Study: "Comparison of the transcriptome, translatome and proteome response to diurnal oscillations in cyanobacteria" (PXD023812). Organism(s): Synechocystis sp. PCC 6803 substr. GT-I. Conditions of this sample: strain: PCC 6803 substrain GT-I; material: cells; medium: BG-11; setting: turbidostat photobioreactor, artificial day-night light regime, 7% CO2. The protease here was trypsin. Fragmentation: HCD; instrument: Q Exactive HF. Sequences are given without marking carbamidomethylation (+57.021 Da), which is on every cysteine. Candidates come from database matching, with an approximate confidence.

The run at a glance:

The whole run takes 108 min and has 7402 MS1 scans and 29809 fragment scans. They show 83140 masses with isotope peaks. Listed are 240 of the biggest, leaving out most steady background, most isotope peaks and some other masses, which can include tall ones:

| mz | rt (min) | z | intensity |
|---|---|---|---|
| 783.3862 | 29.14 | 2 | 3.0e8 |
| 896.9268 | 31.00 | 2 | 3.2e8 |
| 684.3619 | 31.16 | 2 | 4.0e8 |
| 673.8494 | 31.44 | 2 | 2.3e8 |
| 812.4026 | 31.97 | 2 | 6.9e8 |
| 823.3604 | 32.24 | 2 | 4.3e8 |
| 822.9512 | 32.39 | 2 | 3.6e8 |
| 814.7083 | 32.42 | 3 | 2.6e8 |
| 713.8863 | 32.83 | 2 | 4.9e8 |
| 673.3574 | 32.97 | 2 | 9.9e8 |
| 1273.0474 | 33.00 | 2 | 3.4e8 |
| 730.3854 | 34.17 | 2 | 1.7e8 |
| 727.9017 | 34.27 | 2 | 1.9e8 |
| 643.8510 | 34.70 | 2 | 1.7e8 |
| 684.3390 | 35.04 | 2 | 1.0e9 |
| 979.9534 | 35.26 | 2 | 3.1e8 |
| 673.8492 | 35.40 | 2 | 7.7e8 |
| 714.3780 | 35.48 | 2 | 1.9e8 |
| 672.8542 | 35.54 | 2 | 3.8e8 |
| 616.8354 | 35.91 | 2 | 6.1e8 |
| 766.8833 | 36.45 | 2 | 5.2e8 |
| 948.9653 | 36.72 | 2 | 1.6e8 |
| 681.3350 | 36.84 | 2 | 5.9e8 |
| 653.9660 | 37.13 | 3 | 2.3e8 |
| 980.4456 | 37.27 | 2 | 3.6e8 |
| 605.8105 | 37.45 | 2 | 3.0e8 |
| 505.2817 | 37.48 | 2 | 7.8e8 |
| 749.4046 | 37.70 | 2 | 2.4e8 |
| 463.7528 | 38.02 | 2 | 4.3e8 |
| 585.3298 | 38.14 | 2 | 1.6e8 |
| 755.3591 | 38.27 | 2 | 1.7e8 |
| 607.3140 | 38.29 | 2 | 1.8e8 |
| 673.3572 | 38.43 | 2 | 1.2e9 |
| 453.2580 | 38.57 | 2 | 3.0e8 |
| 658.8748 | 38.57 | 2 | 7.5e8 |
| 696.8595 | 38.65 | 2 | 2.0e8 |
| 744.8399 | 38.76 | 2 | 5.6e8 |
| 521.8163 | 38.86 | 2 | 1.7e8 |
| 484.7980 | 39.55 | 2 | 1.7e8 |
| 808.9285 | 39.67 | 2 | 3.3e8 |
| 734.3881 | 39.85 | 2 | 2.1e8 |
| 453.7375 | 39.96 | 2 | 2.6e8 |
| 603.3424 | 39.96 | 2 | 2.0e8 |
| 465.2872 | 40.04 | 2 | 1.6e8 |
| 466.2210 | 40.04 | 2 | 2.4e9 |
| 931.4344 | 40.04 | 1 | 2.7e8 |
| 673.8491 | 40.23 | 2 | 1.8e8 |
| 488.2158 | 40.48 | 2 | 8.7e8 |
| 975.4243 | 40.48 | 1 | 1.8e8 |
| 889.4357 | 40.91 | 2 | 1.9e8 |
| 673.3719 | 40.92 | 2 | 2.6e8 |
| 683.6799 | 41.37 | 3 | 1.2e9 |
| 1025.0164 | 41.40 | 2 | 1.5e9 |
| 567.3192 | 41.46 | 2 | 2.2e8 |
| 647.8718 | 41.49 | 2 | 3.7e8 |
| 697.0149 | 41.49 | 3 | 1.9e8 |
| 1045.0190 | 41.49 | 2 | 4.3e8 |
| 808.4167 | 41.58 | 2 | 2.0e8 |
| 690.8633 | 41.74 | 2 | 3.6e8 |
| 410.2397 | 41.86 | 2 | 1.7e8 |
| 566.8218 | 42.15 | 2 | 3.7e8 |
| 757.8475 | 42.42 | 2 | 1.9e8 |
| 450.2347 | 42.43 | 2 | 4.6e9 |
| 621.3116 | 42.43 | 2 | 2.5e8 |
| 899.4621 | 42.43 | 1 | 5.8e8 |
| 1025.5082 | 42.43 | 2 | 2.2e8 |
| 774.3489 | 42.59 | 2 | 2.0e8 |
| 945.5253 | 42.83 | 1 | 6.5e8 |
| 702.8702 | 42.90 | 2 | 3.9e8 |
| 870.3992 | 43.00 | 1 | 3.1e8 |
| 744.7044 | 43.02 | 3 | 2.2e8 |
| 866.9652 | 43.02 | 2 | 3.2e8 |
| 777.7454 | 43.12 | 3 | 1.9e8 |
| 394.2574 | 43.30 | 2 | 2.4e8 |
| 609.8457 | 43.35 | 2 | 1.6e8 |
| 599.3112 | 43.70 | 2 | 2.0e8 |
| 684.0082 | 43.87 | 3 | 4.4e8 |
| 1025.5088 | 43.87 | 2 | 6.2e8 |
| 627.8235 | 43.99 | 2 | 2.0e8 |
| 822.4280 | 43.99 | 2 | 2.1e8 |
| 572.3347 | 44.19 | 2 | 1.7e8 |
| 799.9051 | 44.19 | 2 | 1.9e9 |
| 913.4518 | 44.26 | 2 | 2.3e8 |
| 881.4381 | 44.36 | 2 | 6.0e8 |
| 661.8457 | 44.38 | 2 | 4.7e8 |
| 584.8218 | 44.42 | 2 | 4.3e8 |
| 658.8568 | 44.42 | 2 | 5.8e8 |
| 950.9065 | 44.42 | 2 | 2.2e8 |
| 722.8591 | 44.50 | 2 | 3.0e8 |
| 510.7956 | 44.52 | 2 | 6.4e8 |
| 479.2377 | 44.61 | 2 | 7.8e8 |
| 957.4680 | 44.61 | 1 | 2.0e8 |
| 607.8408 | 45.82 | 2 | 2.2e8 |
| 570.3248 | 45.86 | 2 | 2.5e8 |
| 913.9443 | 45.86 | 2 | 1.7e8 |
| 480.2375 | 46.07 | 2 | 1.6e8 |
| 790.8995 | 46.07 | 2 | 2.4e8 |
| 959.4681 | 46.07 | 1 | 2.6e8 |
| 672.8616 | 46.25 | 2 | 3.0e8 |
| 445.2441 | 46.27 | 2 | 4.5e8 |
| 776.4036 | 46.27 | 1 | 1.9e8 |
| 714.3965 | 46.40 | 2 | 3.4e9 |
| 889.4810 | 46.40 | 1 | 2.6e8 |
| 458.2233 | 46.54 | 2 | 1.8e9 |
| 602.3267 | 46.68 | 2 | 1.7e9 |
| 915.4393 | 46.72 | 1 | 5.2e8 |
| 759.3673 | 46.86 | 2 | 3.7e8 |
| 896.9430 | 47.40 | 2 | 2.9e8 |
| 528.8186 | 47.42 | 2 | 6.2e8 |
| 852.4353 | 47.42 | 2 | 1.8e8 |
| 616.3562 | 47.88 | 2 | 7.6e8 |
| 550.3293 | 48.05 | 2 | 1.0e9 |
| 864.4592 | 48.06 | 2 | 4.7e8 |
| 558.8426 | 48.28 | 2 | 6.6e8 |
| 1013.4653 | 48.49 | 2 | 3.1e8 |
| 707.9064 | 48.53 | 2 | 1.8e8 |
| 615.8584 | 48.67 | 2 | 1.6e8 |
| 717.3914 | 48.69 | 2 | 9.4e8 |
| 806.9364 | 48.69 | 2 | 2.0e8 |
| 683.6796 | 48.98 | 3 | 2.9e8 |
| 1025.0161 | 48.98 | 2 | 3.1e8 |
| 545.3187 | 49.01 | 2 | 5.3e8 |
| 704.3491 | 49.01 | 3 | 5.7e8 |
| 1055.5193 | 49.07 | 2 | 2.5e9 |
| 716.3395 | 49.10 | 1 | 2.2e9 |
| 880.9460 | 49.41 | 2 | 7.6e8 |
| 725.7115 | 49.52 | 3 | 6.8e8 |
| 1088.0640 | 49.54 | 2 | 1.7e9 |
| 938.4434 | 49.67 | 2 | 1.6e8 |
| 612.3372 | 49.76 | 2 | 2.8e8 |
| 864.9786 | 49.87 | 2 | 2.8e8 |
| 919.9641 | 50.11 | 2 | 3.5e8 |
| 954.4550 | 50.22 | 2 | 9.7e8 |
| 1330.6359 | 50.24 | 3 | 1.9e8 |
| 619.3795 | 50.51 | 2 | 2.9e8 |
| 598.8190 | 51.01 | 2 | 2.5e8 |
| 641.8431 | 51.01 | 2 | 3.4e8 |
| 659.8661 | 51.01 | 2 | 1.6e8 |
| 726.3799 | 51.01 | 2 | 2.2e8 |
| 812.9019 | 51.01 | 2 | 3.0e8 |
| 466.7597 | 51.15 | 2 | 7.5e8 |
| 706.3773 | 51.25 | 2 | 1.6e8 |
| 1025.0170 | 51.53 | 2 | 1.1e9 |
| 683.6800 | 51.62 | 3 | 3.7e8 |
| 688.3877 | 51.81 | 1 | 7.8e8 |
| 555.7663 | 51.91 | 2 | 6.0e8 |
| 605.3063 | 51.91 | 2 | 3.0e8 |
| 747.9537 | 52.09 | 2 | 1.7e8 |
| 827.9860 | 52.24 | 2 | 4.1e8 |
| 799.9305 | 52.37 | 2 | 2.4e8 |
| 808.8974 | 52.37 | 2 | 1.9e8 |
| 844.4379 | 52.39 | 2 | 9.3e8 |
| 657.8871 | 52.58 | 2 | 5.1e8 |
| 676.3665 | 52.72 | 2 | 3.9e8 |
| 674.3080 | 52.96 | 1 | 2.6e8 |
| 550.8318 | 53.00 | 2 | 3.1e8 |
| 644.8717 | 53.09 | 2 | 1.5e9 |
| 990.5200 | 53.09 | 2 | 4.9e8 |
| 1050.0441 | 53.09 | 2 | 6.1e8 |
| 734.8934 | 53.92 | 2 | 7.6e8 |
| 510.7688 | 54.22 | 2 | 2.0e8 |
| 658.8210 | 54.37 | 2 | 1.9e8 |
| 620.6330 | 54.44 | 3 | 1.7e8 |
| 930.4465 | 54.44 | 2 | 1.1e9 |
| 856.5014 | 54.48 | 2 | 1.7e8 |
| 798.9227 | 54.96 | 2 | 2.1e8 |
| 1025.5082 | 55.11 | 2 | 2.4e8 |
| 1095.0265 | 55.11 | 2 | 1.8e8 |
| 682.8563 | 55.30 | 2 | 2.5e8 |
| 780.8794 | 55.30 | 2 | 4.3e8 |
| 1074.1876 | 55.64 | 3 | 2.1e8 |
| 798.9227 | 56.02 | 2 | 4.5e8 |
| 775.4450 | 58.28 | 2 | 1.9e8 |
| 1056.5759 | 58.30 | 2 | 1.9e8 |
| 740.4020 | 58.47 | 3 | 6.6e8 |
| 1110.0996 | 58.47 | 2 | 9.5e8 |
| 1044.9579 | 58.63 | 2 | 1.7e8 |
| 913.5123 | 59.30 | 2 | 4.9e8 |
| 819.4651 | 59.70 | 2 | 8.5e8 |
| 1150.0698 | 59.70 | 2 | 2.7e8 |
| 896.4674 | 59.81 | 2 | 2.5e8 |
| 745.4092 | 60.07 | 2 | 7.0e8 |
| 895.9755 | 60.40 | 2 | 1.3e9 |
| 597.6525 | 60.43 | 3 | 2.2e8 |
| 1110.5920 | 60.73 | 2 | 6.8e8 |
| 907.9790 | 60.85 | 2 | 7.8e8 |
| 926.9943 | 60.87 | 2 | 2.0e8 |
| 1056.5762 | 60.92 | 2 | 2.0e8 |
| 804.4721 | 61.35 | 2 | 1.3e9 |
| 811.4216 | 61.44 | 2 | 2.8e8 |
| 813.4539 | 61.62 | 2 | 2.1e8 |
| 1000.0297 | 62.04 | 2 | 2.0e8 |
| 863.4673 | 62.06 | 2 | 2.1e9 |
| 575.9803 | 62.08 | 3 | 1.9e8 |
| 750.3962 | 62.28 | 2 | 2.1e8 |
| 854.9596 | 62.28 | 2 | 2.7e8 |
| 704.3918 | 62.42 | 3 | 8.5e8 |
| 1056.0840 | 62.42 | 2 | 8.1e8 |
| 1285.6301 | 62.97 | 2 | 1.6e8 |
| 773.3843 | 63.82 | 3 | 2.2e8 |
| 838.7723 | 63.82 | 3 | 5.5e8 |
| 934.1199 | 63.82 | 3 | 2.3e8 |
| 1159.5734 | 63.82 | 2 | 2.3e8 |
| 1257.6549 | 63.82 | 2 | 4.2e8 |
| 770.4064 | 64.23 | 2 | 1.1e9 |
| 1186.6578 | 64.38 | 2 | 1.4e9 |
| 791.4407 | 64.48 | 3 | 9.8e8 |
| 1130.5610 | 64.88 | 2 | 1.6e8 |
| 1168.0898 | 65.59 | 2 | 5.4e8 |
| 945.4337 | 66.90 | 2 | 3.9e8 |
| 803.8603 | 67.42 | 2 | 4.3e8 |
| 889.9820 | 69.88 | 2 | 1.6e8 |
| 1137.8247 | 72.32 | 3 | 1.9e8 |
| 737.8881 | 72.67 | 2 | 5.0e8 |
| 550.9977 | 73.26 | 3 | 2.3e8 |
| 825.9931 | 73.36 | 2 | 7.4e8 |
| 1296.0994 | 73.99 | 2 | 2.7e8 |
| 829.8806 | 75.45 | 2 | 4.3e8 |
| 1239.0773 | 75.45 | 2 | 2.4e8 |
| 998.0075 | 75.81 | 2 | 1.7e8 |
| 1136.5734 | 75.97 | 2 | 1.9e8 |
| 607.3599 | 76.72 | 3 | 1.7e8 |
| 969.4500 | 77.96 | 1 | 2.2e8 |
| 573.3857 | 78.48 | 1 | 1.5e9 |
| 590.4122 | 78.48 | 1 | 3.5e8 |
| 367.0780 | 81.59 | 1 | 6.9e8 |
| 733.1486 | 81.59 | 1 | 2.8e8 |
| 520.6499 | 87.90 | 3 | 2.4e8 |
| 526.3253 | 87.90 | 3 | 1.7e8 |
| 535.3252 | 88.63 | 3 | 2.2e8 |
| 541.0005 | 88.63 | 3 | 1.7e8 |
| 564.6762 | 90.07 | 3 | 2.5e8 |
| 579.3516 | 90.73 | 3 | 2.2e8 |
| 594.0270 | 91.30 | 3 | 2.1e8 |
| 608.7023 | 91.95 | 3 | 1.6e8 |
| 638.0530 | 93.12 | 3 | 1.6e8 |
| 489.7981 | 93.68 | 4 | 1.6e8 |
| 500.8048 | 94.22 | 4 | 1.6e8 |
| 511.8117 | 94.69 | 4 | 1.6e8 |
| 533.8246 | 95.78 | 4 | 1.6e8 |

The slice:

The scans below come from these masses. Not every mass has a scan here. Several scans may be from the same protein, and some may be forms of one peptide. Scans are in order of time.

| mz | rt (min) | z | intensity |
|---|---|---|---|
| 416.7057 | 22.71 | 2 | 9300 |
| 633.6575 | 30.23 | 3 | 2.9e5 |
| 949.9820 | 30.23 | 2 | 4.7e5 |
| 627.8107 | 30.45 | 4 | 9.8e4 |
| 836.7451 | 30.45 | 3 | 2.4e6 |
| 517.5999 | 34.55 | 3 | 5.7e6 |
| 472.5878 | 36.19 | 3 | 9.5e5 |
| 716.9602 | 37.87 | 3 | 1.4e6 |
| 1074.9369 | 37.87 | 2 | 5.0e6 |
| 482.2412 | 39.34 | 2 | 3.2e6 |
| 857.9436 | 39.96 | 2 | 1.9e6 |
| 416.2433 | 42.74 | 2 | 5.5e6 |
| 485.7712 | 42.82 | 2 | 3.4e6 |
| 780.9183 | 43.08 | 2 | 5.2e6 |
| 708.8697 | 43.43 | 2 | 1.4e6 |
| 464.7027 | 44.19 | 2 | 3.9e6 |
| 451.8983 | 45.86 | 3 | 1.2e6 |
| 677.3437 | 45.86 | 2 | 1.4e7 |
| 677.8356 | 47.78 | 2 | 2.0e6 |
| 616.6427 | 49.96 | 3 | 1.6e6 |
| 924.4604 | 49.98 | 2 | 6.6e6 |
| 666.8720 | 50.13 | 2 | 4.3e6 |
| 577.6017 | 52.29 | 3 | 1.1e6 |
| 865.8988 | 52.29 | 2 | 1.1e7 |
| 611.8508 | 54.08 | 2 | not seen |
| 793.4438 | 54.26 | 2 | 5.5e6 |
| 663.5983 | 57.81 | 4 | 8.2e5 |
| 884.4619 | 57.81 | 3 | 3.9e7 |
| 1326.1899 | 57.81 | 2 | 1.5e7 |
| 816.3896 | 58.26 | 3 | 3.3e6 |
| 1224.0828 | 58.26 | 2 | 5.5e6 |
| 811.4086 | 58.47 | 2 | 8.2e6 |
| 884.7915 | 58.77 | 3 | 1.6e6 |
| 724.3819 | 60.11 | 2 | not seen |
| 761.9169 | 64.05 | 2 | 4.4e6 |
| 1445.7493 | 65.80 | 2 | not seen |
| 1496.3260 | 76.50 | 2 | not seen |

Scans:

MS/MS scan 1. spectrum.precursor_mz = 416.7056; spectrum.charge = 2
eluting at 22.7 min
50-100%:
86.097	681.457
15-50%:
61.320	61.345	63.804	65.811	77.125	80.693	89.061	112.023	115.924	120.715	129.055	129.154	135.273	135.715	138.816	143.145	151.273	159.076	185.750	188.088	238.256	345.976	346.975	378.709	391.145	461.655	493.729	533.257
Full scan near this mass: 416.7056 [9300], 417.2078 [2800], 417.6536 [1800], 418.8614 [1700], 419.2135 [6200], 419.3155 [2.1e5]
Putative IDs:
#1 DIADSSPK: 50%
Peak identities:
  533.257 y5
  86.097 imm(L/I)

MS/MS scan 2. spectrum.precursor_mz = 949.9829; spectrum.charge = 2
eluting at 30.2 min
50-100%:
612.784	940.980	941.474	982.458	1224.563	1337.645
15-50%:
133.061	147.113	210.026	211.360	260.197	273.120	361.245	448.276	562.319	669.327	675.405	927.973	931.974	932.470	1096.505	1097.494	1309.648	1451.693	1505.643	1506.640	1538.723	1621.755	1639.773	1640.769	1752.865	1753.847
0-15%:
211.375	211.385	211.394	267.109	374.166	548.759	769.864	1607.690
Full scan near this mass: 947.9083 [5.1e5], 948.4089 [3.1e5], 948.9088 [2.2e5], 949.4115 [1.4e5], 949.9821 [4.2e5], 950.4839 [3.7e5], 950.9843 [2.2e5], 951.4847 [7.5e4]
Putative IDs:
#1 [Gln->pyro-Glu]-QVTQQREENQLNSTIK: 99%
Peak identities:
  147.113 y1
  260.197 y2
  361.245 y3
  448.276 y4
  562.319 y5
  675.405 y6
  982.458 b8
  1096.505 b9
  548.759 b9^2
  1224.563 b10
  612.784 b10^2
  1337.645 b11
  669.327 b11^2
  1451.693 b12
  1538.723 b13
  769.864 b13^2
  1639.773 b14
  1752.865 b15
  1621.755 b14-H2O
  1309.648 a11
  940.980 prec-H2O^2
  941.474 prec-NH3^2
  1640.769 b14+i

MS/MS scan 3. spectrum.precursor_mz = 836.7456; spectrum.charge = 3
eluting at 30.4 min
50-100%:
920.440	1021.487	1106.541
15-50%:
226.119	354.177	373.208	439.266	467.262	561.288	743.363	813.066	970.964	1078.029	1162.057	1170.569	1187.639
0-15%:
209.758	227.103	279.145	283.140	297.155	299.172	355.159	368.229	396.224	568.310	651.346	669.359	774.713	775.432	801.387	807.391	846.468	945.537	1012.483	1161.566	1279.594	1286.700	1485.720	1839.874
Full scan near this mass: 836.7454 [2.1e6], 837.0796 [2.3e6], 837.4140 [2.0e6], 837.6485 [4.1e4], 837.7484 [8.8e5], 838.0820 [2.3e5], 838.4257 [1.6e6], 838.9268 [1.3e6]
Putative IDs:
#1 APQGITTPQEPGLRAEGEDTSPEK: 90%
Peak identities:
  373.208 y3
  561.288 y5
  1485.720 y14
  743.363 y14^2
  1839.874 y17
  920.440 y17^2
  970.964 y18^2
  1021.487 y19^2
  1078.029 y20^2
  1106.541 y21^2
  1170.569 y22^2
  813.066 y23^3
  297.155 b3
  354.177 b4
  467.262 b5
  568.310 b6
  669.359 b7
  1012.483 y19-H2O^2
  1161.566 y22-H2O^2
  1162.057 y22-NH3^2
  279.145 b3-H2O
  651.346 b7-H2O
  439.266 a5
  226.119 int. PQ
  227.103 int. EP
  283.140 int. PQG
  299.172 int. QGI
  355.159 int. PQE
  396.224 int. PQGI

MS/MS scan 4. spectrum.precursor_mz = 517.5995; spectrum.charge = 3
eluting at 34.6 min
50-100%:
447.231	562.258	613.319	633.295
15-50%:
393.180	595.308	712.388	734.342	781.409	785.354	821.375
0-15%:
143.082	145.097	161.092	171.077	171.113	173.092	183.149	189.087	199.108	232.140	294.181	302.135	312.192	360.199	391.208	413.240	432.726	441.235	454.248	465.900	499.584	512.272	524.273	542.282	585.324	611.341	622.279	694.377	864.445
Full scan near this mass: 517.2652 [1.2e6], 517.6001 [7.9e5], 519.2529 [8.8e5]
Putative IDs:
#1 DPLAKTSGSSCATKK: 55%
Peak identities:
  613.319 y12^2
  821.375 y8-NH3

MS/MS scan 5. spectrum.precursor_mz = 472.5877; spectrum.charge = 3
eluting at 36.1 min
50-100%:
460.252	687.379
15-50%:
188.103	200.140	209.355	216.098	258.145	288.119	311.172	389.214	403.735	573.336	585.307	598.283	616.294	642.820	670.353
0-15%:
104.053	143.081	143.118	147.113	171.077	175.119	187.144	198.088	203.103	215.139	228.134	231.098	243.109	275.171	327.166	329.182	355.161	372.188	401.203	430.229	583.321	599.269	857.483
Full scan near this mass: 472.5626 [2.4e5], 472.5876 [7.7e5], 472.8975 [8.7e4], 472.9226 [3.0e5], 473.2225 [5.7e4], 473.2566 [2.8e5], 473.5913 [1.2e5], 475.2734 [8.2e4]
Putative IDs:
#1 NTITEGINLANQK: 99%
Peak identities:
  147.113 y1
  275.171 y2
  389.214 y3
  460.252 y4
  573.336 y5
  687.379 y6
  857.483 y8
  216.098 b2
  329.182 b3
  430.229 b4
  616.294 b6
  258.145 y2-NH3
  372.188 y3-NH3
  670.353 y6-NH3
  198.088 b2-H2O
  311.172 b3-H2O
  598.283 b6-H2O
  599.269 b6-NH3
  188.103 a2
  187.144 int. TI-CO
  200.140 int. IN-CO
  203.103 int. TE-CO
  215.139 int. TI
  228.134 int. IN
  231.098 int. TE
  243.109 int. NQ
  288.119 int. TEG
  401.203 int. ITEG

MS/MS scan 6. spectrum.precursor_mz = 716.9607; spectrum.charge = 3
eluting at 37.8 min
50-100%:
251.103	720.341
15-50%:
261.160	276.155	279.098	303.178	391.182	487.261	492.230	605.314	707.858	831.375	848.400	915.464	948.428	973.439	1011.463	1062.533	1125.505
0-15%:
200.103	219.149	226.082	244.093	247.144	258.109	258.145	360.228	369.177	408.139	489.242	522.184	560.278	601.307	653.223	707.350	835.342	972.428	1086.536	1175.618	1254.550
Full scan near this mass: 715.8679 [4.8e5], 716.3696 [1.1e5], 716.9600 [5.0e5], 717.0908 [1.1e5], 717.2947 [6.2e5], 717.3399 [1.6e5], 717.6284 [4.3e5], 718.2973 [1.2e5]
Putative IDs:
#1 DYENMNQENYQDLTDEK: 99%
Peak identities:
  276.155 y2
  391.182 y3
  492.230 y4
  605.314 y5
  720.341 y6
  848.400 y7
  1011.463 y8
  1125.505 y9
  1254.550 y10
  279.098 b2
  408.139 b3
  522.184 b4
  653.223 b5
  258.145 y2-H2O
  831.375 y7-NH3
  251.103 a2
  226.082 int. EN-H2O
  244.093 int. EN
  258.109 int. QE

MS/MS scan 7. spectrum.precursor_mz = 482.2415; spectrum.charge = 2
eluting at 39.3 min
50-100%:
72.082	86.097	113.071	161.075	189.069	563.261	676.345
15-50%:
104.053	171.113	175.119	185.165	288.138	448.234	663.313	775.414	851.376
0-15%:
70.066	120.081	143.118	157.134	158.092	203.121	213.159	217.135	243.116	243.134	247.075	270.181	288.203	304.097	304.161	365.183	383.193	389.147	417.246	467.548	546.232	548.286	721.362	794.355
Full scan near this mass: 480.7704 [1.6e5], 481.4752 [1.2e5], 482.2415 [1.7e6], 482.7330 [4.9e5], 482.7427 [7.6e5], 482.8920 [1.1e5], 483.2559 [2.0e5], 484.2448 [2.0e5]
Putative IDs:
#1 GMVLDCLR: 99%
Peak identities:
  175.119 y1
  288.203 y2
  448.234 y3
  563.261 y4
  676.345 y5
  775.414 y6
  189.069 b2
  288.138 b3
  158.092 y1-NH3
  546.232 y4-NH3
  161.075 a2
  185.165 int. VL-CO
  213.159 int. VL
  389.147 int. LDC
  72.082 imm(V)
  86.097 imm(L/I)
  104.053 imm(M)

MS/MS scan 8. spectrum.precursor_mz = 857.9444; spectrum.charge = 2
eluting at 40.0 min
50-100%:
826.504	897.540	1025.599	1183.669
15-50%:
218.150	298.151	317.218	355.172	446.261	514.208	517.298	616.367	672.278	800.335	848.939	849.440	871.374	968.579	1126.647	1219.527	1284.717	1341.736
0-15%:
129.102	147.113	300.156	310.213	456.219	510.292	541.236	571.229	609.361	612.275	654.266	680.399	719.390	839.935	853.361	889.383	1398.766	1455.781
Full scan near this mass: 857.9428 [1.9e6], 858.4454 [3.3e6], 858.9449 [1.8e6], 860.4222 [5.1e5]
Putative IDs:
#1 AGMGGGTGTGAAPIVAEVAK: 99%
Peak identities:
  147.113 y1
  218.150 y2
  317.218 y3
  446.261 y4
  517.298 y5
  616.367 y6
  826.504 y8
  897.540 y9
  968.579 y10
  1025.599 y11
  1126.647 y12
  1183.669 y13
  1284.717 y14
  1341.736 y15
  1398.766 y16
  1455.781 y17
  889.383 b12
  129.102 y1-H2O
  719.390 y17-H2O^2
  514.208 b7-H2O
  571.229 b8-H2O
  672.278 b9-H2O
  800.335 b11-H2O
  871.374 b12-H2O
  848.939 prec-H2O^2
  300.156 int. VAE
  310.213 int. PIV
  510.292 int. PIVAE
  609.361 int. PIVAEV
  849.440 prec-H2O^2+i

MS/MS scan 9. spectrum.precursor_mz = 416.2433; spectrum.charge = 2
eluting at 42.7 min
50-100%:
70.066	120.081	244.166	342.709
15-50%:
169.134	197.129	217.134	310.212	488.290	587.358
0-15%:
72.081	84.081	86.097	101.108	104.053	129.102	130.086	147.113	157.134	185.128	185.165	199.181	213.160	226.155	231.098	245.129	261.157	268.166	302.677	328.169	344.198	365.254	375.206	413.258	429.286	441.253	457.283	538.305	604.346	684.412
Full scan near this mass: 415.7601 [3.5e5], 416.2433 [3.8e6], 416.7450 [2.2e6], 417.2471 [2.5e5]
Putative IDs:
#1 FPVLMPK: 99%
Peak identities:
  147.113 y1
  244.166 y2
  375.206 y3
  488.290 y4
  587.358 y5
  684.412 y6
  342.709 y6^2
  245.129 b2
  344.198 b3
  457.283 b4
  129.102 y1-H2O
  130.086 y1-NH3
  226.155 y2-H2O
  217.134 a2
  429.286 a4
  169.134 int. PV-CO
  185.165 int. VL-CO
  197.129 int. PV
  213.160 int. VL
  310.212 int. PVL
  441.253 int. PVLM
  538.305 int. PVLMP
  70.066 imm(P)
  72.081 imm(V)
  84.081 imm(K-NH3)
  86.097 imm(L/I)
  101.108 imm(K)
  104.053 imm(M)
  120.081 imm(F)

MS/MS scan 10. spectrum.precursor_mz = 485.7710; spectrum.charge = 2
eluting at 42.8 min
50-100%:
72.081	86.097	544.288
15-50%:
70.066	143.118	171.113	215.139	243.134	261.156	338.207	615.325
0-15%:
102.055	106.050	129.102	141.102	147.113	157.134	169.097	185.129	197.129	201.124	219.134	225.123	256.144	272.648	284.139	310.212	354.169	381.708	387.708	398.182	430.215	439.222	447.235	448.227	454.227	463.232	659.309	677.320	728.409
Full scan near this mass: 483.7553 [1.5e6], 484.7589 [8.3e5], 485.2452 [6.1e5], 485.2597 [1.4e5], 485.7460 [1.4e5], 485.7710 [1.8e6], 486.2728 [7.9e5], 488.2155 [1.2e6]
Putative IDs:
#1 ELLAPWNK: 99%
Peak identities:
  147.113 y1
  261.156 y2
  447.235 y3
  544.288 y4
  272.648 y4^2
  615.325 y5
  728.409 y6
  243.134 b2
  129.102 y1-H2O
  225.123 b2-H2O
  338.207 b3-H2O
  102.055 a1
  215.139 a2
  141.102 int. AP-CO
  157.134 int. LA-CO
  169.097 int. AP
  185.129 int. LA
  256.144 int. PW-CO
  284.139 int. PW
  398.182 int. PWN
  70.066 imm(P)
  86.097 imm(L/I)

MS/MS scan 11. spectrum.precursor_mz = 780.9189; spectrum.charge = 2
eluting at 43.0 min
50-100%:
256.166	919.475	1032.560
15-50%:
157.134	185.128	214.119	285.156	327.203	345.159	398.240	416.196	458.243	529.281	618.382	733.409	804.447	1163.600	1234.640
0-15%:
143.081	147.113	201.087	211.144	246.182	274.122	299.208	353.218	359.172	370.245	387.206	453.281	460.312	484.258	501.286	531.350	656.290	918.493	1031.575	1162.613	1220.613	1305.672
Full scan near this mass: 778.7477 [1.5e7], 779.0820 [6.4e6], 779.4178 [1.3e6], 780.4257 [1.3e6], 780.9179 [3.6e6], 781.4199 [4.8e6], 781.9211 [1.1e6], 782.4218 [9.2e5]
Putative IDs: unknown

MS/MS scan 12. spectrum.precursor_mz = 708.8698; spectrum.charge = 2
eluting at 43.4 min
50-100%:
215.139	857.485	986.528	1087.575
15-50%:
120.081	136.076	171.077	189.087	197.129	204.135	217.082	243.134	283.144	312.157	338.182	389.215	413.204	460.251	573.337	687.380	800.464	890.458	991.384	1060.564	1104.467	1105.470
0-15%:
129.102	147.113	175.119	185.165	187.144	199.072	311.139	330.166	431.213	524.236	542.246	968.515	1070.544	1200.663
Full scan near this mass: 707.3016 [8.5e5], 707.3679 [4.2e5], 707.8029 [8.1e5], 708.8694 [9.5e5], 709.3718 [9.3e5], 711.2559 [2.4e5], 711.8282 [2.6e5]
Relative to scan 5, this peptide measures about 0.98 Da heavier. Recurring here: scan 5's y1, y3, y4, y5, y6 and y8. Shifted by that mass: that scan's b2 to 217.082, b3 to 330.166, b4 to 431.213.
Putative IDs:
#1 N[Deamidated]TITEGINLANQK: 98%
Peak identities:
  147.113 y1
  389.215 y3
  460.251 y4
  573.337 y5
  687.380 y6
  800.464 y7
  857.485 y8
  986.528 y9
  1087.575 y10
  1200.663 y11
  217.082 b2
  330.166 b3
  431.213 b4
  129.102 y1-H2O
  968.515 y9-H2O
  1070.544 y10-NH3
  199.072 b2-H2O
  312.157 b3-H2O
  413.204 b4-H2O
  542.246 b5-H2O
  189.087 a2
  187.144 int. TI-CO
  197.129 int. TI-H2O
  215.139 int. TI

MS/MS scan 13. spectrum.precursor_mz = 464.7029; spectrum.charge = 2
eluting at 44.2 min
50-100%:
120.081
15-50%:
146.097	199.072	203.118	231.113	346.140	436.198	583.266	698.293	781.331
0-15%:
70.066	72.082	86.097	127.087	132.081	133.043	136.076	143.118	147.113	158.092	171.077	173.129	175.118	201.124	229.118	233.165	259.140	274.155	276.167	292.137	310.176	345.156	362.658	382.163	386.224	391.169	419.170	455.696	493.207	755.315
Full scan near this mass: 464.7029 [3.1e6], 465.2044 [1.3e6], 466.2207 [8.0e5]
Putative IDs:
#1 [Delta:H(2)C(2)]-FGDFCTR: 85%
Peak identities:
  175.118 y1
  276.167 y2
  436.198 y3
  583.266 y4
  292.137 y4^2
  698.293 y5
  755.315 y6
  231.113 b2
  346.140 b3
  493.207 b4
  158.092 y1-NH3
  259.140 y2-NH3
  419.170 y3-NH3
  146.097 a1
  203.118 a2
  455.696 prec-H2O^2
  120.081 imm(F)
  133.043 imm(C(cam))

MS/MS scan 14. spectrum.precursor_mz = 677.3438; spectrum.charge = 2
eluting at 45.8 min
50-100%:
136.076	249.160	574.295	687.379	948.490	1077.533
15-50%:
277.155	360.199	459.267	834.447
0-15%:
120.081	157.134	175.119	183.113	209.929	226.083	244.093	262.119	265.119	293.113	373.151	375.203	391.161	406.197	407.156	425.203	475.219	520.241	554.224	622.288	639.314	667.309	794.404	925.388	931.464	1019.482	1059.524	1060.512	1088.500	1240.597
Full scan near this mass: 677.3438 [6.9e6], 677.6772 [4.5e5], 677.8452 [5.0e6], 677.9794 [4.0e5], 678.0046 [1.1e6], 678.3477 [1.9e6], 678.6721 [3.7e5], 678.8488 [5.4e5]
Putative IDs:
#1 LYENFIDVGQR: 99%
Peak identities:
  175.119 y1
  360.199 y3
  459.267 y4
  574.295 y5
  687.379 y6
  834.447 y7
  948.490 y8
  1077.533 y9
  1240.597 y10
  277.155 b2
  406.197 b3
  520.241 b4
  667.309 b5
  931.464 y8-NH3
  1059.524 y9-H2O
  1060.512 y9-NH3
  249.160 a2
  639.314 a5
  226.083 int. EN-H2O
  244.093 int. EN
  262.119 int. NF
  265.119 int. YE-CO
  293.113 int. YE
  373.151 int. ENF-H2O
  375.203 int. NFI
  391.161 int. ENF
  407.156 int. YEN
  554.224 int. YENF
  120.081 imm(F)
  136.076 imm(Y)

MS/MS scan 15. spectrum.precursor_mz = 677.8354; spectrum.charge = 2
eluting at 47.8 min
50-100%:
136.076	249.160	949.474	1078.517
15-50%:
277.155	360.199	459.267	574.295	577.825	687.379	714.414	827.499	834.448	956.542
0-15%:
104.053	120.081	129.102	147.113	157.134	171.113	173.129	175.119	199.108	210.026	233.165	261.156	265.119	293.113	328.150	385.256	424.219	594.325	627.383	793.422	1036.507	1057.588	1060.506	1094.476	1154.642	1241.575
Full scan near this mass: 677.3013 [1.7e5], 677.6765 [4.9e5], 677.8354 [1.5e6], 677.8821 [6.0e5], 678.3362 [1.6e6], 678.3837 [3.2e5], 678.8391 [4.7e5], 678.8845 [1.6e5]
Against scan 14, this peptide measures about 0.98 Da heavier. Shared peaks include that scan's b2, y1, y3, y4, y5, y6 and y7. Moved by the same mass: scan 14's y8 to 949.474, y9 to 1078.517, y10 to 1241.575.
Putative IDs:
#1 LYEN[Deamidated]FIDVGQR: 99%
Peak identities:
  175.119 y1
  360.199 y3
  459.267 y4
  574.295 y5
  687.379 y6
  834.448 y7
  949.474 y8
  1078.517 y9
  1241.575 y10
  277.155 b2
  1060.506 y9-H2O
  249.160 a2
  265.119 int. YE-CO
  293.113 int. YE
  120.081 imm(F)
  136.076 imm(Y)

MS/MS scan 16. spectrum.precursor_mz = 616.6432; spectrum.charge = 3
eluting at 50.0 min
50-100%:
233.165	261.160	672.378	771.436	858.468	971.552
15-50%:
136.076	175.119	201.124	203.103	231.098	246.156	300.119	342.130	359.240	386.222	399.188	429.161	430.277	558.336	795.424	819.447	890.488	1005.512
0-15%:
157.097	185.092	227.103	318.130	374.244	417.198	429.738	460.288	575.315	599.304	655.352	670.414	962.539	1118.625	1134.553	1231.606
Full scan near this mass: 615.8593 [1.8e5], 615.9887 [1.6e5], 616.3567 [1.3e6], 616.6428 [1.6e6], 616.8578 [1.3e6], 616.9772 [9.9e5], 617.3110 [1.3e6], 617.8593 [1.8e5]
Putative IDs:
#1 TESVISPEDAFNQAIAR: 99%
Peak identities:
  175.119 y1
  246.156 y2
  359.240 y3
  430.277 y4
  558.336 y5
  672.378 y6
  819.447 y7
  890.488 y8
  1005.512 y9
  1134.553 y10
  1231.606 y11
  231.098 b2
  318.130 b3
  417.198 b4
  655.352 y6-NH3
  300.119 b3-H2O
  399.188 b4-H2O
  599.304 b6-H2O
  203.103 a2
  342.130 int. PED
  429.161 int. SPED
Another precursor seems to contribute: IFISPVDSVVR (2+, m/z 616.36): b2 261.160, b3 374.244, y4 460.288, y5 575.315, y7 771.436, y8 858.468, y9 971.552, y10 1118.625

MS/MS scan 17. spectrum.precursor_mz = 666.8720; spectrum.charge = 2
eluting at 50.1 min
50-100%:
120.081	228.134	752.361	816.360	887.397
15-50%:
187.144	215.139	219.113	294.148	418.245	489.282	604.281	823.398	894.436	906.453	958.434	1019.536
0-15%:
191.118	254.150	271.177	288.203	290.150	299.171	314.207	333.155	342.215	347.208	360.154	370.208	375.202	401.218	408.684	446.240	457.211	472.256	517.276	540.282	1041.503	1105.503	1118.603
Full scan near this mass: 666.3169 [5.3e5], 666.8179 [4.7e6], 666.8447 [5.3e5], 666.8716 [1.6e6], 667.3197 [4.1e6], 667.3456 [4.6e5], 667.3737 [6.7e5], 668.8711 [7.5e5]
Putative IDs:
#1 TLVISDTLSDLR: 90%
Peak identities:
  288.203 y2
  906.453 y8
  1019.536 y9
  1118.603 y10
  215.139 b2
  314.207 b3
  271.177 y2-NH3
  472.256 y4-H2O
  187.144 a2
Another precursor seems to contribute: GGLFAAPDFYM[Oxidation]K (2+, m/z 666.82): b3 228.134, y2 294.148, b4 375.202, b5 446.240, y3 457.211, b6 517.276, y4 604.281, y6 816.360, y7 887.397, y8 958.434, y9 1105.503

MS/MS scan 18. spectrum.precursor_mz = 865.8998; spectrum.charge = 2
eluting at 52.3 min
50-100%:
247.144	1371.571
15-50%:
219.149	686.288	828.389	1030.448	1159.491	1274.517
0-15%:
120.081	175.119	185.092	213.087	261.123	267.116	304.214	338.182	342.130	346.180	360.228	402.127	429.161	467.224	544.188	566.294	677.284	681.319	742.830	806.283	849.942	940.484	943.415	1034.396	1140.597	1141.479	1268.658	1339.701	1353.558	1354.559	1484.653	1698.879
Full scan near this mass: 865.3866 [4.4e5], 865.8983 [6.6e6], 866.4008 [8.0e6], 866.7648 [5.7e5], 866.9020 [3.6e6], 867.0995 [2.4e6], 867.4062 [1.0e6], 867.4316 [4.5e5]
Putative IDs:
#1 VFIPDESDFDVEYR: 99%
Peak identities:
  175.119 y1
  338.182 y2
  467.224 y3
  566.294 y4
  681.319 y5
  828.389 y6
  943.415 y7
  1030.448 y8
  1159.491 y9
  1274.517 y10
  1371.571 y11
  686.288 y11^2
  1484.653 y12
  742.830 y12^2
  247.144 b2
  360.228 b3
  1141.479 y9-H2O
  1353.558 y11-H2O
  677.284 y11-H2O^2
  219.149 a2
  185.092 int. PD-CO
  213.087 int. PD
  342.130 int. PDE
  429.161 int. PDES
  544.188 int. PDESD
  120.081 imm(F)
  1354.559 y11-H2O+i

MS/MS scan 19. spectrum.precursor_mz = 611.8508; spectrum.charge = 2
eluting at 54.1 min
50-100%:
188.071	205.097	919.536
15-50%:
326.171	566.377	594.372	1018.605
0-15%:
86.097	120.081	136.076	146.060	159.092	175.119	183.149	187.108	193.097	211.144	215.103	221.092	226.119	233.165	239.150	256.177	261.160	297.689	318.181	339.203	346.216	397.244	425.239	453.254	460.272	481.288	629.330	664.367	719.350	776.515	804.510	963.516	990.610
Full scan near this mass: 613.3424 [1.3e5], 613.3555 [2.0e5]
Putative IDs:
#1 VRPQIPLDVW: 99%
Peak identities:
  205.097 y1
  629.330 y5
  256.177 b2
  481.288 b4
  594.372 b5
  297.689 b5^2
  346.216 b6^2
  804.510 b7
  919.536 b8
  460.272 b8^2
  1018.605 b9
  239.150 b2-NH3
  566.377 a5
  776.515 a7
  990.610 a9
  183.149 int. IP-CO
  187.108 int. DV-CO
  211.144 int. IP
  215.103 int. DV
  226.119 int. PQ
  326.171 int. PLD
  339.203 int. PQI
  425.239 int. PLDV
  664.367 int. PQIPLD
  86.097 imm(L/I)
  159.092 imm(W)

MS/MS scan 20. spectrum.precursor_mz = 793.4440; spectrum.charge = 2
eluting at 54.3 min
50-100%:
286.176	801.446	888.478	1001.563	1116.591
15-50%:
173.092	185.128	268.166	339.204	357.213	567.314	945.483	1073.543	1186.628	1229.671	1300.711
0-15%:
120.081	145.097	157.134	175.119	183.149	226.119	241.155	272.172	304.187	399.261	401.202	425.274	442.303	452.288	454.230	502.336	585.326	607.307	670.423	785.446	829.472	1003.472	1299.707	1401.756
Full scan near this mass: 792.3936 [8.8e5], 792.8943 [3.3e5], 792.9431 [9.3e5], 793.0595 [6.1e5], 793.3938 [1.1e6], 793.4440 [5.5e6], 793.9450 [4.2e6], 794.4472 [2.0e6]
Putative IDs:
#1 LATALDLSPSDITLR: 99%
Peak identities:
  175.119 y1
  502.336 y4
  801.446 y7
  888.478 y8
  1001.563 y9
  1116.591 y10
  1229.671 y11
  1300.711 y12
  1401.756 y13
  185.128 b2
  286.176 b3
  357.213 b4
  585.326 b6
  785.446 b8
  268.166 b3-H2O
  339.204 b4-H2O
  452.288 b5-H2O
  567.314 b6-H2O
  157.134 a2
  145.097 int. AT-CO
  173.092 int. AT
  401.202 int. TALD

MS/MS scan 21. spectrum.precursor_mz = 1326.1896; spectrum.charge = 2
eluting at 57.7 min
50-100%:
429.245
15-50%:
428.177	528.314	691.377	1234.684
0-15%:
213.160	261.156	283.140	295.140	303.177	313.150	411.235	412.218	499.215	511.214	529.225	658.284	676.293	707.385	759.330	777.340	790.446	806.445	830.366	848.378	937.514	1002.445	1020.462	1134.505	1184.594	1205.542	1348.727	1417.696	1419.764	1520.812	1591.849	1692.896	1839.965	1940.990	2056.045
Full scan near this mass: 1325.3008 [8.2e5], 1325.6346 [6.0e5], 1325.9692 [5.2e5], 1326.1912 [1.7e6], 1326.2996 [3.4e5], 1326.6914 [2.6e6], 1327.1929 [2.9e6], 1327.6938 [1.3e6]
Putative IDs:
#1 IVAPSQDTFTATANPSLFVYVPANK: 99%
Peak identities:
  261.156 y2
  429.245 y4
  528.314 y5
  691.377 y6
  790.446 y7
  937.514 y8
  1234.684 y11
  1348.727 y12
  1419.764 y13
  1520.812 y14
  1591.849 y15
  1692.896 y16
  1839.965 y17
  2056.045 y19
  1184.594 y22^2
  213.160 b2
  1417.696 b14
  411.235 y4-H2O
  412.218 y4-NH3
  283.140 int. ANP
  295.140 int. PSQ-H2O
  313.150 int. PSQ
  428.177 int. PSQD
  529.225 int. PSQDT
  676.293 int. PSQDTF

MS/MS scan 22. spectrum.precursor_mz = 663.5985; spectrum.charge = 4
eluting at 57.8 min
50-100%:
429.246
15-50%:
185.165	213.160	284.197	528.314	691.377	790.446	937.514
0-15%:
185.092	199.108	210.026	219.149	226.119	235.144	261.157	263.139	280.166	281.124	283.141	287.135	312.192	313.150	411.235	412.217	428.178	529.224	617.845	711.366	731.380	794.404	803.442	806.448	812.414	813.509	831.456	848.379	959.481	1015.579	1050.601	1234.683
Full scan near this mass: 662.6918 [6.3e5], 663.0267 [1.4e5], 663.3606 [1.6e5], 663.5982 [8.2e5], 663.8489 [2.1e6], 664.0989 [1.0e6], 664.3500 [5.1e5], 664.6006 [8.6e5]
Same neutral mass as scan 21, at another charge and at about the same time. The peaks in common include that scan's b2, y2, y4, y5, y6, y7, y8 and y11.
Putative IDs:
#1 IVAPSQDTFTATANPSLFVYVPANK: 99%
Peak identities:
  261.157 y2
  429.246 y4
  528.314 y5
  691.377 y6
  790.446 y7
  937.514 y8
  1050.601 y9
  1234.683 y11
  617.845 y11^2
  213.160 b2
  284.197 b3
  711.366 b7
  812.414 b8
  959.481 b9
  411.235 y4-H2O
  412.217 y4-NH3
  794.404 b8-H2O
  185.165 a2
  185.092 int. PS
  235.144 int. VY-CO
  263.139 int. VY
  283.141 int. ANP
  287.135 int. TAN
  313.150 int. PSQ
  428.178 int. PSQD
  529.224 int. PSQDT

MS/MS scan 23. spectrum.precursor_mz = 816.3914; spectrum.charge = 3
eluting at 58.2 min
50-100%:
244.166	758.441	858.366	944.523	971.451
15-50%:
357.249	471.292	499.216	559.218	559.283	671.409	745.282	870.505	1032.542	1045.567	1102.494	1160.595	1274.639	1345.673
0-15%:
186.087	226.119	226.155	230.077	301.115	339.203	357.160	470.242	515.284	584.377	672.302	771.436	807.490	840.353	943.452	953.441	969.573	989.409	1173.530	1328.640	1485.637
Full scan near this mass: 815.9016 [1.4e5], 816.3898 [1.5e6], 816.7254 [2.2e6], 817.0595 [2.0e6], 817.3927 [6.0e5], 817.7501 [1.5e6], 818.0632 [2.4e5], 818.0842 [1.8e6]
Putative IDs:
#1 LPQMSDGEIMANDTWSSLNLPK: 99%
Peak identities:
  244.166 y2
  357.249 y3
  471.292 y4
  584.377 y5
  671.409 y6
  758.441 y7
  944.523 y8
  1045.567 y9
  1160.595 y10
  1274.639 y11
  1345.673 y12
  339.203 b3
  470.242 b4
  672.302 b6
  858.366 b8
  971.451 b9
  1102.494 b10
  1173.530 b11
  226.155 y2-H2O
  1328.640 y12-NH3
  840.353 b8-H2O
  953.441 b9-H2O
  1485.637 b14-H2O
  943.452 a9
  186.087 int. AN
  226.119 int. PQ
  230.077 int. ND
  301.115 int. AND
  357.160 int. PQM
  559.218 int. PQMSD

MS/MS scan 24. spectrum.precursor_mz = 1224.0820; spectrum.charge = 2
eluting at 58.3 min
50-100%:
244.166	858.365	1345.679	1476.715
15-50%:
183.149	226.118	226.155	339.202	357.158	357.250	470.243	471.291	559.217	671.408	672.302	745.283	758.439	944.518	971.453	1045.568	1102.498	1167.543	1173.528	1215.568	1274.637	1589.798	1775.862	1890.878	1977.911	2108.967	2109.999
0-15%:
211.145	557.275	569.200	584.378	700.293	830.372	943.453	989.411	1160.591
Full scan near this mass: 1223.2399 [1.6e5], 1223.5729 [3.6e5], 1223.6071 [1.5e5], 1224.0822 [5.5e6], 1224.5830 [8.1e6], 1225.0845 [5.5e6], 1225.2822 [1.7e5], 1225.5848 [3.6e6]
The same neutral mass as scan 23, in a different charge state and at about the same time. The peaks in common include that scan's y5, y6, y7, y8, y9, y10, y11 and y12.
Putative IDs:
#1 LPQMSDGEIMANDTWSSLNLPK: 99%
Peak identities:
  244.166 y2
  357.250 y3
  471.291 y4
  584.378 y5
  671.408 y6
  758.439 y7
  944.518 y8
  1045.568 y9
  1160.591 y10
  1274.637 y11
  1345.679 y12
  1476.715 y13
  1589.798 y14
  1775.862 y16
  1890.878 y17
  1977.911 y18
  2108.967 y19
  1167.543 y21^2
  211.145 b2
  339.202 b3
  470.243 b4
  557.275 b5
  672.302 b6
  858.365 b8
  971.453 b9
  1102.498 b10
  1173.528 b11
  226.155 y2-H2O
  183.149 a2
  830.372 a8
  943.453 a9
  1215.568 prec-NH3^2
  226.118 int. PQ
  357.158 int. PQM
  559.217 int. PQMSD

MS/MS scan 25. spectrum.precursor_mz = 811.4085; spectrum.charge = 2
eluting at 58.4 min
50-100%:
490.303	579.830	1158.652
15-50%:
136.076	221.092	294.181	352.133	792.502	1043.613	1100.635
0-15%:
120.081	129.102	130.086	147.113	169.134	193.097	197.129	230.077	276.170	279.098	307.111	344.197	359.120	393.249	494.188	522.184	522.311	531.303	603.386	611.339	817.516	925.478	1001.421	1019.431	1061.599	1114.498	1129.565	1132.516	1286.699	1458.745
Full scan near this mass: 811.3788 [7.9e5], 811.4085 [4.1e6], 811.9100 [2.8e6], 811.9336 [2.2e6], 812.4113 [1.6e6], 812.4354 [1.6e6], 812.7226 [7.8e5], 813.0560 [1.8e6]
Putative IDs:
#1 YN[Deamidated]GGEGPETLIPVFK: 99%
Peak identities:
  147.113 y1
  294.181 y2
  393.249 y3
  490.303 y4
  603.386 y5
  817.516 y7
  1043.613 y9
  522.311 y9^2
  1100.635 y10
  1286.699 y12
  1458.745 y14
  279.098 b2
  522.184 b5
  1019.431 b10
  1132.516 b11
  129.102 y1-H2O
  130.086 y1-NH3
  276.170 y2-H2O
  1001.421 b10-H2O
  1114.498 b11-H2O
  494.188 a5
  169.134 int. PV-CO
  197.129 int. PV
  230.077 int. N[Deamidated]GG
  344.197 int. PVF
  359.120 int. N[Deamidated]GGE
  120.081 imm(F)
  136.076 imm(Y)

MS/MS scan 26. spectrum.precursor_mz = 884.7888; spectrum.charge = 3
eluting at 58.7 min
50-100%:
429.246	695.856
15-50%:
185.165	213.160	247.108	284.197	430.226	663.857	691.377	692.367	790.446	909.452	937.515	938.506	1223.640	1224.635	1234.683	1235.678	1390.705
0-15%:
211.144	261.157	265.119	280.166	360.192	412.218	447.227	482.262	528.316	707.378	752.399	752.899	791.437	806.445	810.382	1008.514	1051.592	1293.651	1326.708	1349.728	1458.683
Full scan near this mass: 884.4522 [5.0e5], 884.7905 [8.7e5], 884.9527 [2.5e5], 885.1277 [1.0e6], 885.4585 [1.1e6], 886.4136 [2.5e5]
Against scan 22, the neutral mass is about 0.98 Da heavier. Recurring here: that scan's b3, y2, y4, y5, y6, y7, y8 and y11.
Putative IDs:
#1 IVAPSQDTFTATAN[Deamidated]PSLFVYVPANK: 55%
Peak identities:
  261.157 y2
  429.246 y4
  528.316 y5
  691.377 y6
  790.446 y7
  937.515 y8
  1234.683 y11
  213.160 b2
  284.197 b3
  412.218 y4-NH3
  752.399 y14-H2O^2
  185.165 a2
  360.192 int. YVP
  707.378 int. PSLFVY
  752.899 y14-H2O^2+i
  1235.678 y11+i

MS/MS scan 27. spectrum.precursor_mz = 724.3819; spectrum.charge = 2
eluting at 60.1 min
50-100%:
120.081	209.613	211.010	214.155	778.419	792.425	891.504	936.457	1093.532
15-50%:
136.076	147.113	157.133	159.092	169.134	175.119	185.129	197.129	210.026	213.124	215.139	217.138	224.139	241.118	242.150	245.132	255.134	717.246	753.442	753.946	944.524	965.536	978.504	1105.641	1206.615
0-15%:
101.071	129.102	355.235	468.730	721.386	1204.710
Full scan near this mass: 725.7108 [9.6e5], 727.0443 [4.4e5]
Putative IDs:
#1 QLIDWADQALFK: 99%
Peak identities:
  147.113 y1
  721.386 y6
  792.425 y7
  978.504 y8
  1093.532 y9
  1206.615 y10
  242.150 b2
  355.235 b3
  129.102 y1-H2O
  224.139 b2-H2O
  101.071 a1
  214.155 a2
  120.081 imm(F)
  159.092 imm(W)

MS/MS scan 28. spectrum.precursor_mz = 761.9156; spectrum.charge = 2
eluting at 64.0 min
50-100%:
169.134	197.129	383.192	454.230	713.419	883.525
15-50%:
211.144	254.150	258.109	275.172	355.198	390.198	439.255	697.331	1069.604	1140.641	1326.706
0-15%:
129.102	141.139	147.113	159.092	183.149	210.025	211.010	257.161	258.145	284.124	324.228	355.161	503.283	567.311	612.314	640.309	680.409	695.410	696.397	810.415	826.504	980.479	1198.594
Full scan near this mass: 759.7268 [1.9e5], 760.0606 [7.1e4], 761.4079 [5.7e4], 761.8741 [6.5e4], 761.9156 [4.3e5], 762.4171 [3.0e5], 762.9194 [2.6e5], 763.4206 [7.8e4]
Putative IDs:
#1 [Delta:H(2)C(2)]-VAGEAWGLPLIDQK: 90%
Peak identities:
  147.113 y1
  275.172 y2
  390.198 y3
  503.283 y4
  713.419 y6
  826.504 y7
  883.525 y8
  1069.604 y9
  1140.641 y10
  1326.706 y12
  197.129 b2
  254.150 b3
  383.192 b4
  454.230 b5
  640.309 b6
  697.331 b7
  810.415 b8
  129.102 y1-H2O
  257.161 y2-H2O
  258.145 y2-NH3
  695.410 y6-H2O
  696.397 y6-NH3
  169.134 a2
  355.198 a4
  612.314 a6
  183.149 int. LP-CO
  211.144 int. LP
  258.109 int. AGE
  324.228 int. LPL
  439.255 int. PLID
  567.311 int. PLIDQ
  159.092 imm(W)

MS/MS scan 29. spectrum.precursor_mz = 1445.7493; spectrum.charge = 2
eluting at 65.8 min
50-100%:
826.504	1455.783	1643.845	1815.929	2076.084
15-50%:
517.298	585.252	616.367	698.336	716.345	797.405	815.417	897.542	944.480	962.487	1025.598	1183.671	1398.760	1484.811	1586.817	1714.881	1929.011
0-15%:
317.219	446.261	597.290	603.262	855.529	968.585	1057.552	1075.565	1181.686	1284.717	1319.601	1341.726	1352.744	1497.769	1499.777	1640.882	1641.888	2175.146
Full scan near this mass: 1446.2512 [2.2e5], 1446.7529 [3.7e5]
Against scan 8, this peptide measures about 1175.61 Da heavier. Recurring here: that scan's y8, y9, y10, y11, y13, y14, y16 and y17.
Putative IDs:
#1 SLEGTDLVFITAGMGGGTGTGAAPIVAEVAK: 99%
Peak identities:
  317.219 y3
  446.261 y4
  517.298 y5
  616.367 y6
  826.504 y8
  897.542 y9
  968.585 y10
  1025.598 y11
  1183.671 y13
  1284.717 y14
  1398.760 y16
  1455.783 y17
  1586.817 y18
  1643.845 y19
  1714.881 y20
  1815.929 y21
  1929.011 y22
  2076.084 y23
  2175.146 y24
  603.262 b6
  716.345 b7
  815.417 b8
  962.487 b9
  1075.565 b10
  585.252 b6-H2O
  698.336 b7-H2O
  797.405 b8-H2O
  944.480 b9-H2O
  1057.552 b10-H2O

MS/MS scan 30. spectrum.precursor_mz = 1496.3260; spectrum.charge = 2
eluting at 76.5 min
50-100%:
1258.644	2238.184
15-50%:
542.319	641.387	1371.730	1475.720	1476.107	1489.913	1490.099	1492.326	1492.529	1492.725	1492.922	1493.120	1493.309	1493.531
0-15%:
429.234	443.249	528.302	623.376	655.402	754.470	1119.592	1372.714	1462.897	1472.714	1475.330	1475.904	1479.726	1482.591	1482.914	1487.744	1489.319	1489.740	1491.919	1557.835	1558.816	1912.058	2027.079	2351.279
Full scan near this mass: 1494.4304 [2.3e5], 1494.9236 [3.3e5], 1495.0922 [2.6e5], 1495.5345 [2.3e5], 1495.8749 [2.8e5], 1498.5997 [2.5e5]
Putative IDs:
#1 VDTLIVIPNN[Deamidated]QLLSVIPAETPLQEAFR: 80%
#2 VDTLIVIPN[Deamidated]NQLLSVIPAETPLQEAFR: 5%
These differ only in where the modification sits.
Peak identities (first sequence):
  1258.644 y11
  1371.730 y12
  1557.835 y14
  1912.058 y17
  2027.079 y18
  2238.184 y20
  1119.592 y20^2
  2351.279 y21
  429.234 b4
  542.319 b5
  641.387 b6
  754.470 b7
  623.376 b6-H2O
  443.249 int. DTLI

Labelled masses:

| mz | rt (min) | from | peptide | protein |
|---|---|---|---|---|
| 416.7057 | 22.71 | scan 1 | DIADSSPK (only a guess) | Sll1979 protein (P73921), if the peptide is right |
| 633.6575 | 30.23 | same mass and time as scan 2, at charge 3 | [Gln->pyro-Glu]-QVTQQREENQLNSTIK | Sll1151 protein (P73791) |
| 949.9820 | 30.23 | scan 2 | [Gln->pyro-Glu]-QVTQQREENQLNSTIK | Sll1151 protein (P73791) |
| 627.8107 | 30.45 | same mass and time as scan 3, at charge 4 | APQGITTPQEPGLRAEGEDTSPEK | Sll0188 protein (Q55762) |
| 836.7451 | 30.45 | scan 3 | APQGITTPQEPGLRAEGEDTSPEK | Sll0188 protein (Q55762) |
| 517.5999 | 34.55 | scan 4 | DPLAKTSGSSCATKK (uncertain) | - |
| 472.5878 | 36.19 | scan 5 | NTITEGINLANQK | Sll1033 protein (P72756) |
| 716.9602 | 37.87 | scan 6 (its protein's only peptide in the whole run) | DYENMNQENYQDLTDEK | Slr0582 protein (Q55409) (rests on one peptide) |
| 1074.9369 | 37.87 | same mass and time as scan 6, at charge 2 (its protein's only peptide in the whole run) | DYENMNQENYQDLTDEK | Slr0582 protein (Q55409) (rests on one peptide) |
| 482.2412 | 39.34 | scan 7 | GMVLDCLR | glgX |
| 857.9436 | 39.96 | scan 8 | AGMGGGTGTGAAPIVAEVAK | ftsZ |
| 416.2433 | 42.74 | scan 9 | FPVLMPK | Sll1033 protein (P72756) |
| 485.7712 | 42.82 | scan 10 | ELLAPWNK | Slr1507 protein (P73947) |
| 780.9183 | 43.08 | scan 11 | not assigned | - |
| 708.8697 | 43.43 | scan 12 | N[Deamidated]TITEGINLANQK | Sll1033 protein (P72756) |
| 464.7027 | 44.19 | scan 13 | [Delta:H(2)C(2)]-FGDFCTR | Slr1853 protein (P73604) |
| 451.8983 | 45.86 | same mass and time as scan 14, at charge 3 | LYENFIDVGQR | Sll1033 protein (P72756) |
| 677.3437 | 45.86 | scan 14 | LYENFIDVGQR | Sll1033 protein (P72756) |
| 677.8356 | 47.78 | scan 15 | LYEN[Deamidated]FIDVGQR | Sll1033 protein (P72756) |
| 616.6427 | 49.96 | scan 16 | TESVISPEDAFNQAIAR | Sll1979 protein (P73921) |
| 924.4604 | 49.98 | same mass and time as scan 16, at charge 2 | TESVISPEDAFNQAIAR | Sll1979 protein (P73921) |
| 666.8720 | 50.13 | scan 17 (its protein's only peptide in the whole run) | TLVISDTLSDLR | Slr1142 protein (P73271) (rests on one peptide) |
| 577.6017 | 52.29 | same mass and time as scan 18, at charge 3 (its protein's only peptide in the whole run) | VFIPDESDFDVEYR | Ssr2554 protein (P73961) (rests on one peptide) |
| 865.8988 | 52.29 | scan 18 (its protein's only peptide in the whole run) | VFIPDESDFDVEYR | Ssr2554 protein (P73961) (rests on one peptide) |
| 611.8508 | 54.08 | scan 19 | VRPQIPLDVW | Sll1033 protein (P72756) |
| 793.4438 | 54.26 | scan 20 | LATALDLSPSDITLR | Sll1151 protein (P73791) |
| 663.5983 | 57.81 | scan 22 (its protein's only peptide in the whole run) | IVAPSQDTFTATANPSLFVYVPANK | Sll1891 protein (P74109) (rests on one peptide) |
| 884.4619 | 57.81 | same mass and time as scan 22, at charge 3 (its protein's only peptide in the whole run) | IVAPSQDTFTATANPSLFVYVPANK | Sll1891 protein (P74109) (rests on one peptide) |
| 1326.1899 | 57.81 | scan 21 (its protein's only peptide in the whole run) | IVAPSQDTFTATANPSLFVYVPANK | Sll1891 protein (P74109) (rests on one peptide) |
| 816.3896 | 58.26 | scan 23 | LPQMSDGEIMANDTWSSLNLPK | Sll1033 protein (P72756) |
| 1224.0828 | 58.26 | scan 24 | LPQMSDGEIMANDTWSSLNLPK | Sll1033 protein (P72756) |
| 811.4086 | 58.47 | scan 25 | YN[Deamidated]GGEGPETLIPVFK | Sll1979 protein (P73921) |
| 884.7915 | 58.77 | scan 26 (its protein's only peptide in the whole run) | IVAPSQDTFTATAN[Deamidated]PSLFVYVPANK (uncertain) | Sll1891 protein (P74109), if the peptide is right (rests on one peptide) |
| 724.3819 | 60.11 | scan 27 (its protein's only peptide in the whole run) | QLIDWADQALFK | pleD (rests on one peptide) |
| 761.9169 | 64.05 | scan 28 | [Delta:H(2)C(2)]-VAGEAWGLPLIDQK | Slr1853 protein (P73604) |
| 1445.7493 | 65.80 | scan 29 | SLEGTDLVFITAGMGGGTGTGAAPIVAEVAK | ftsZ |
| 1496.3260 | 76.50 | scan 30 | VDTLIVIPNN[Deamidated]QLLSVIPAETPLQEAFR (site uncertain) | ftsZ |

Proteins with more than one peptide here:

- Scans 2 and 20: 2 peptides of Sll1151 protein (sll1151, P73791). These scans cover residues 304-319 and 373-387 of its 605 residues.
- Scans 5, 9, 12, 14, 15, 19, 23 and 24: 5 peptides of Sll1033 protein (sll1033, P72756). These scans cover residues 82-92, 146-167, 175-181, 479-491 and 659-668 of its 668 residues.
- Scans 8, 29 and 30: 3 peptides of Cell division protein FtsZ (ftsZ, P73456). These scans cover residues 147-177 and 213-239 of its 430 residues.
- Scans 13 and 28: 2 peptides of Slr1853 protein (slr1853, P73604). These scans cover residues 25-45 of its 113 residues.
- Scans 16 and 25: 2 peptides of Sll1979 protein (sll1979, P73921). These scans cover residues 2-33 of its 142 residues. Scan 1 may belong here too.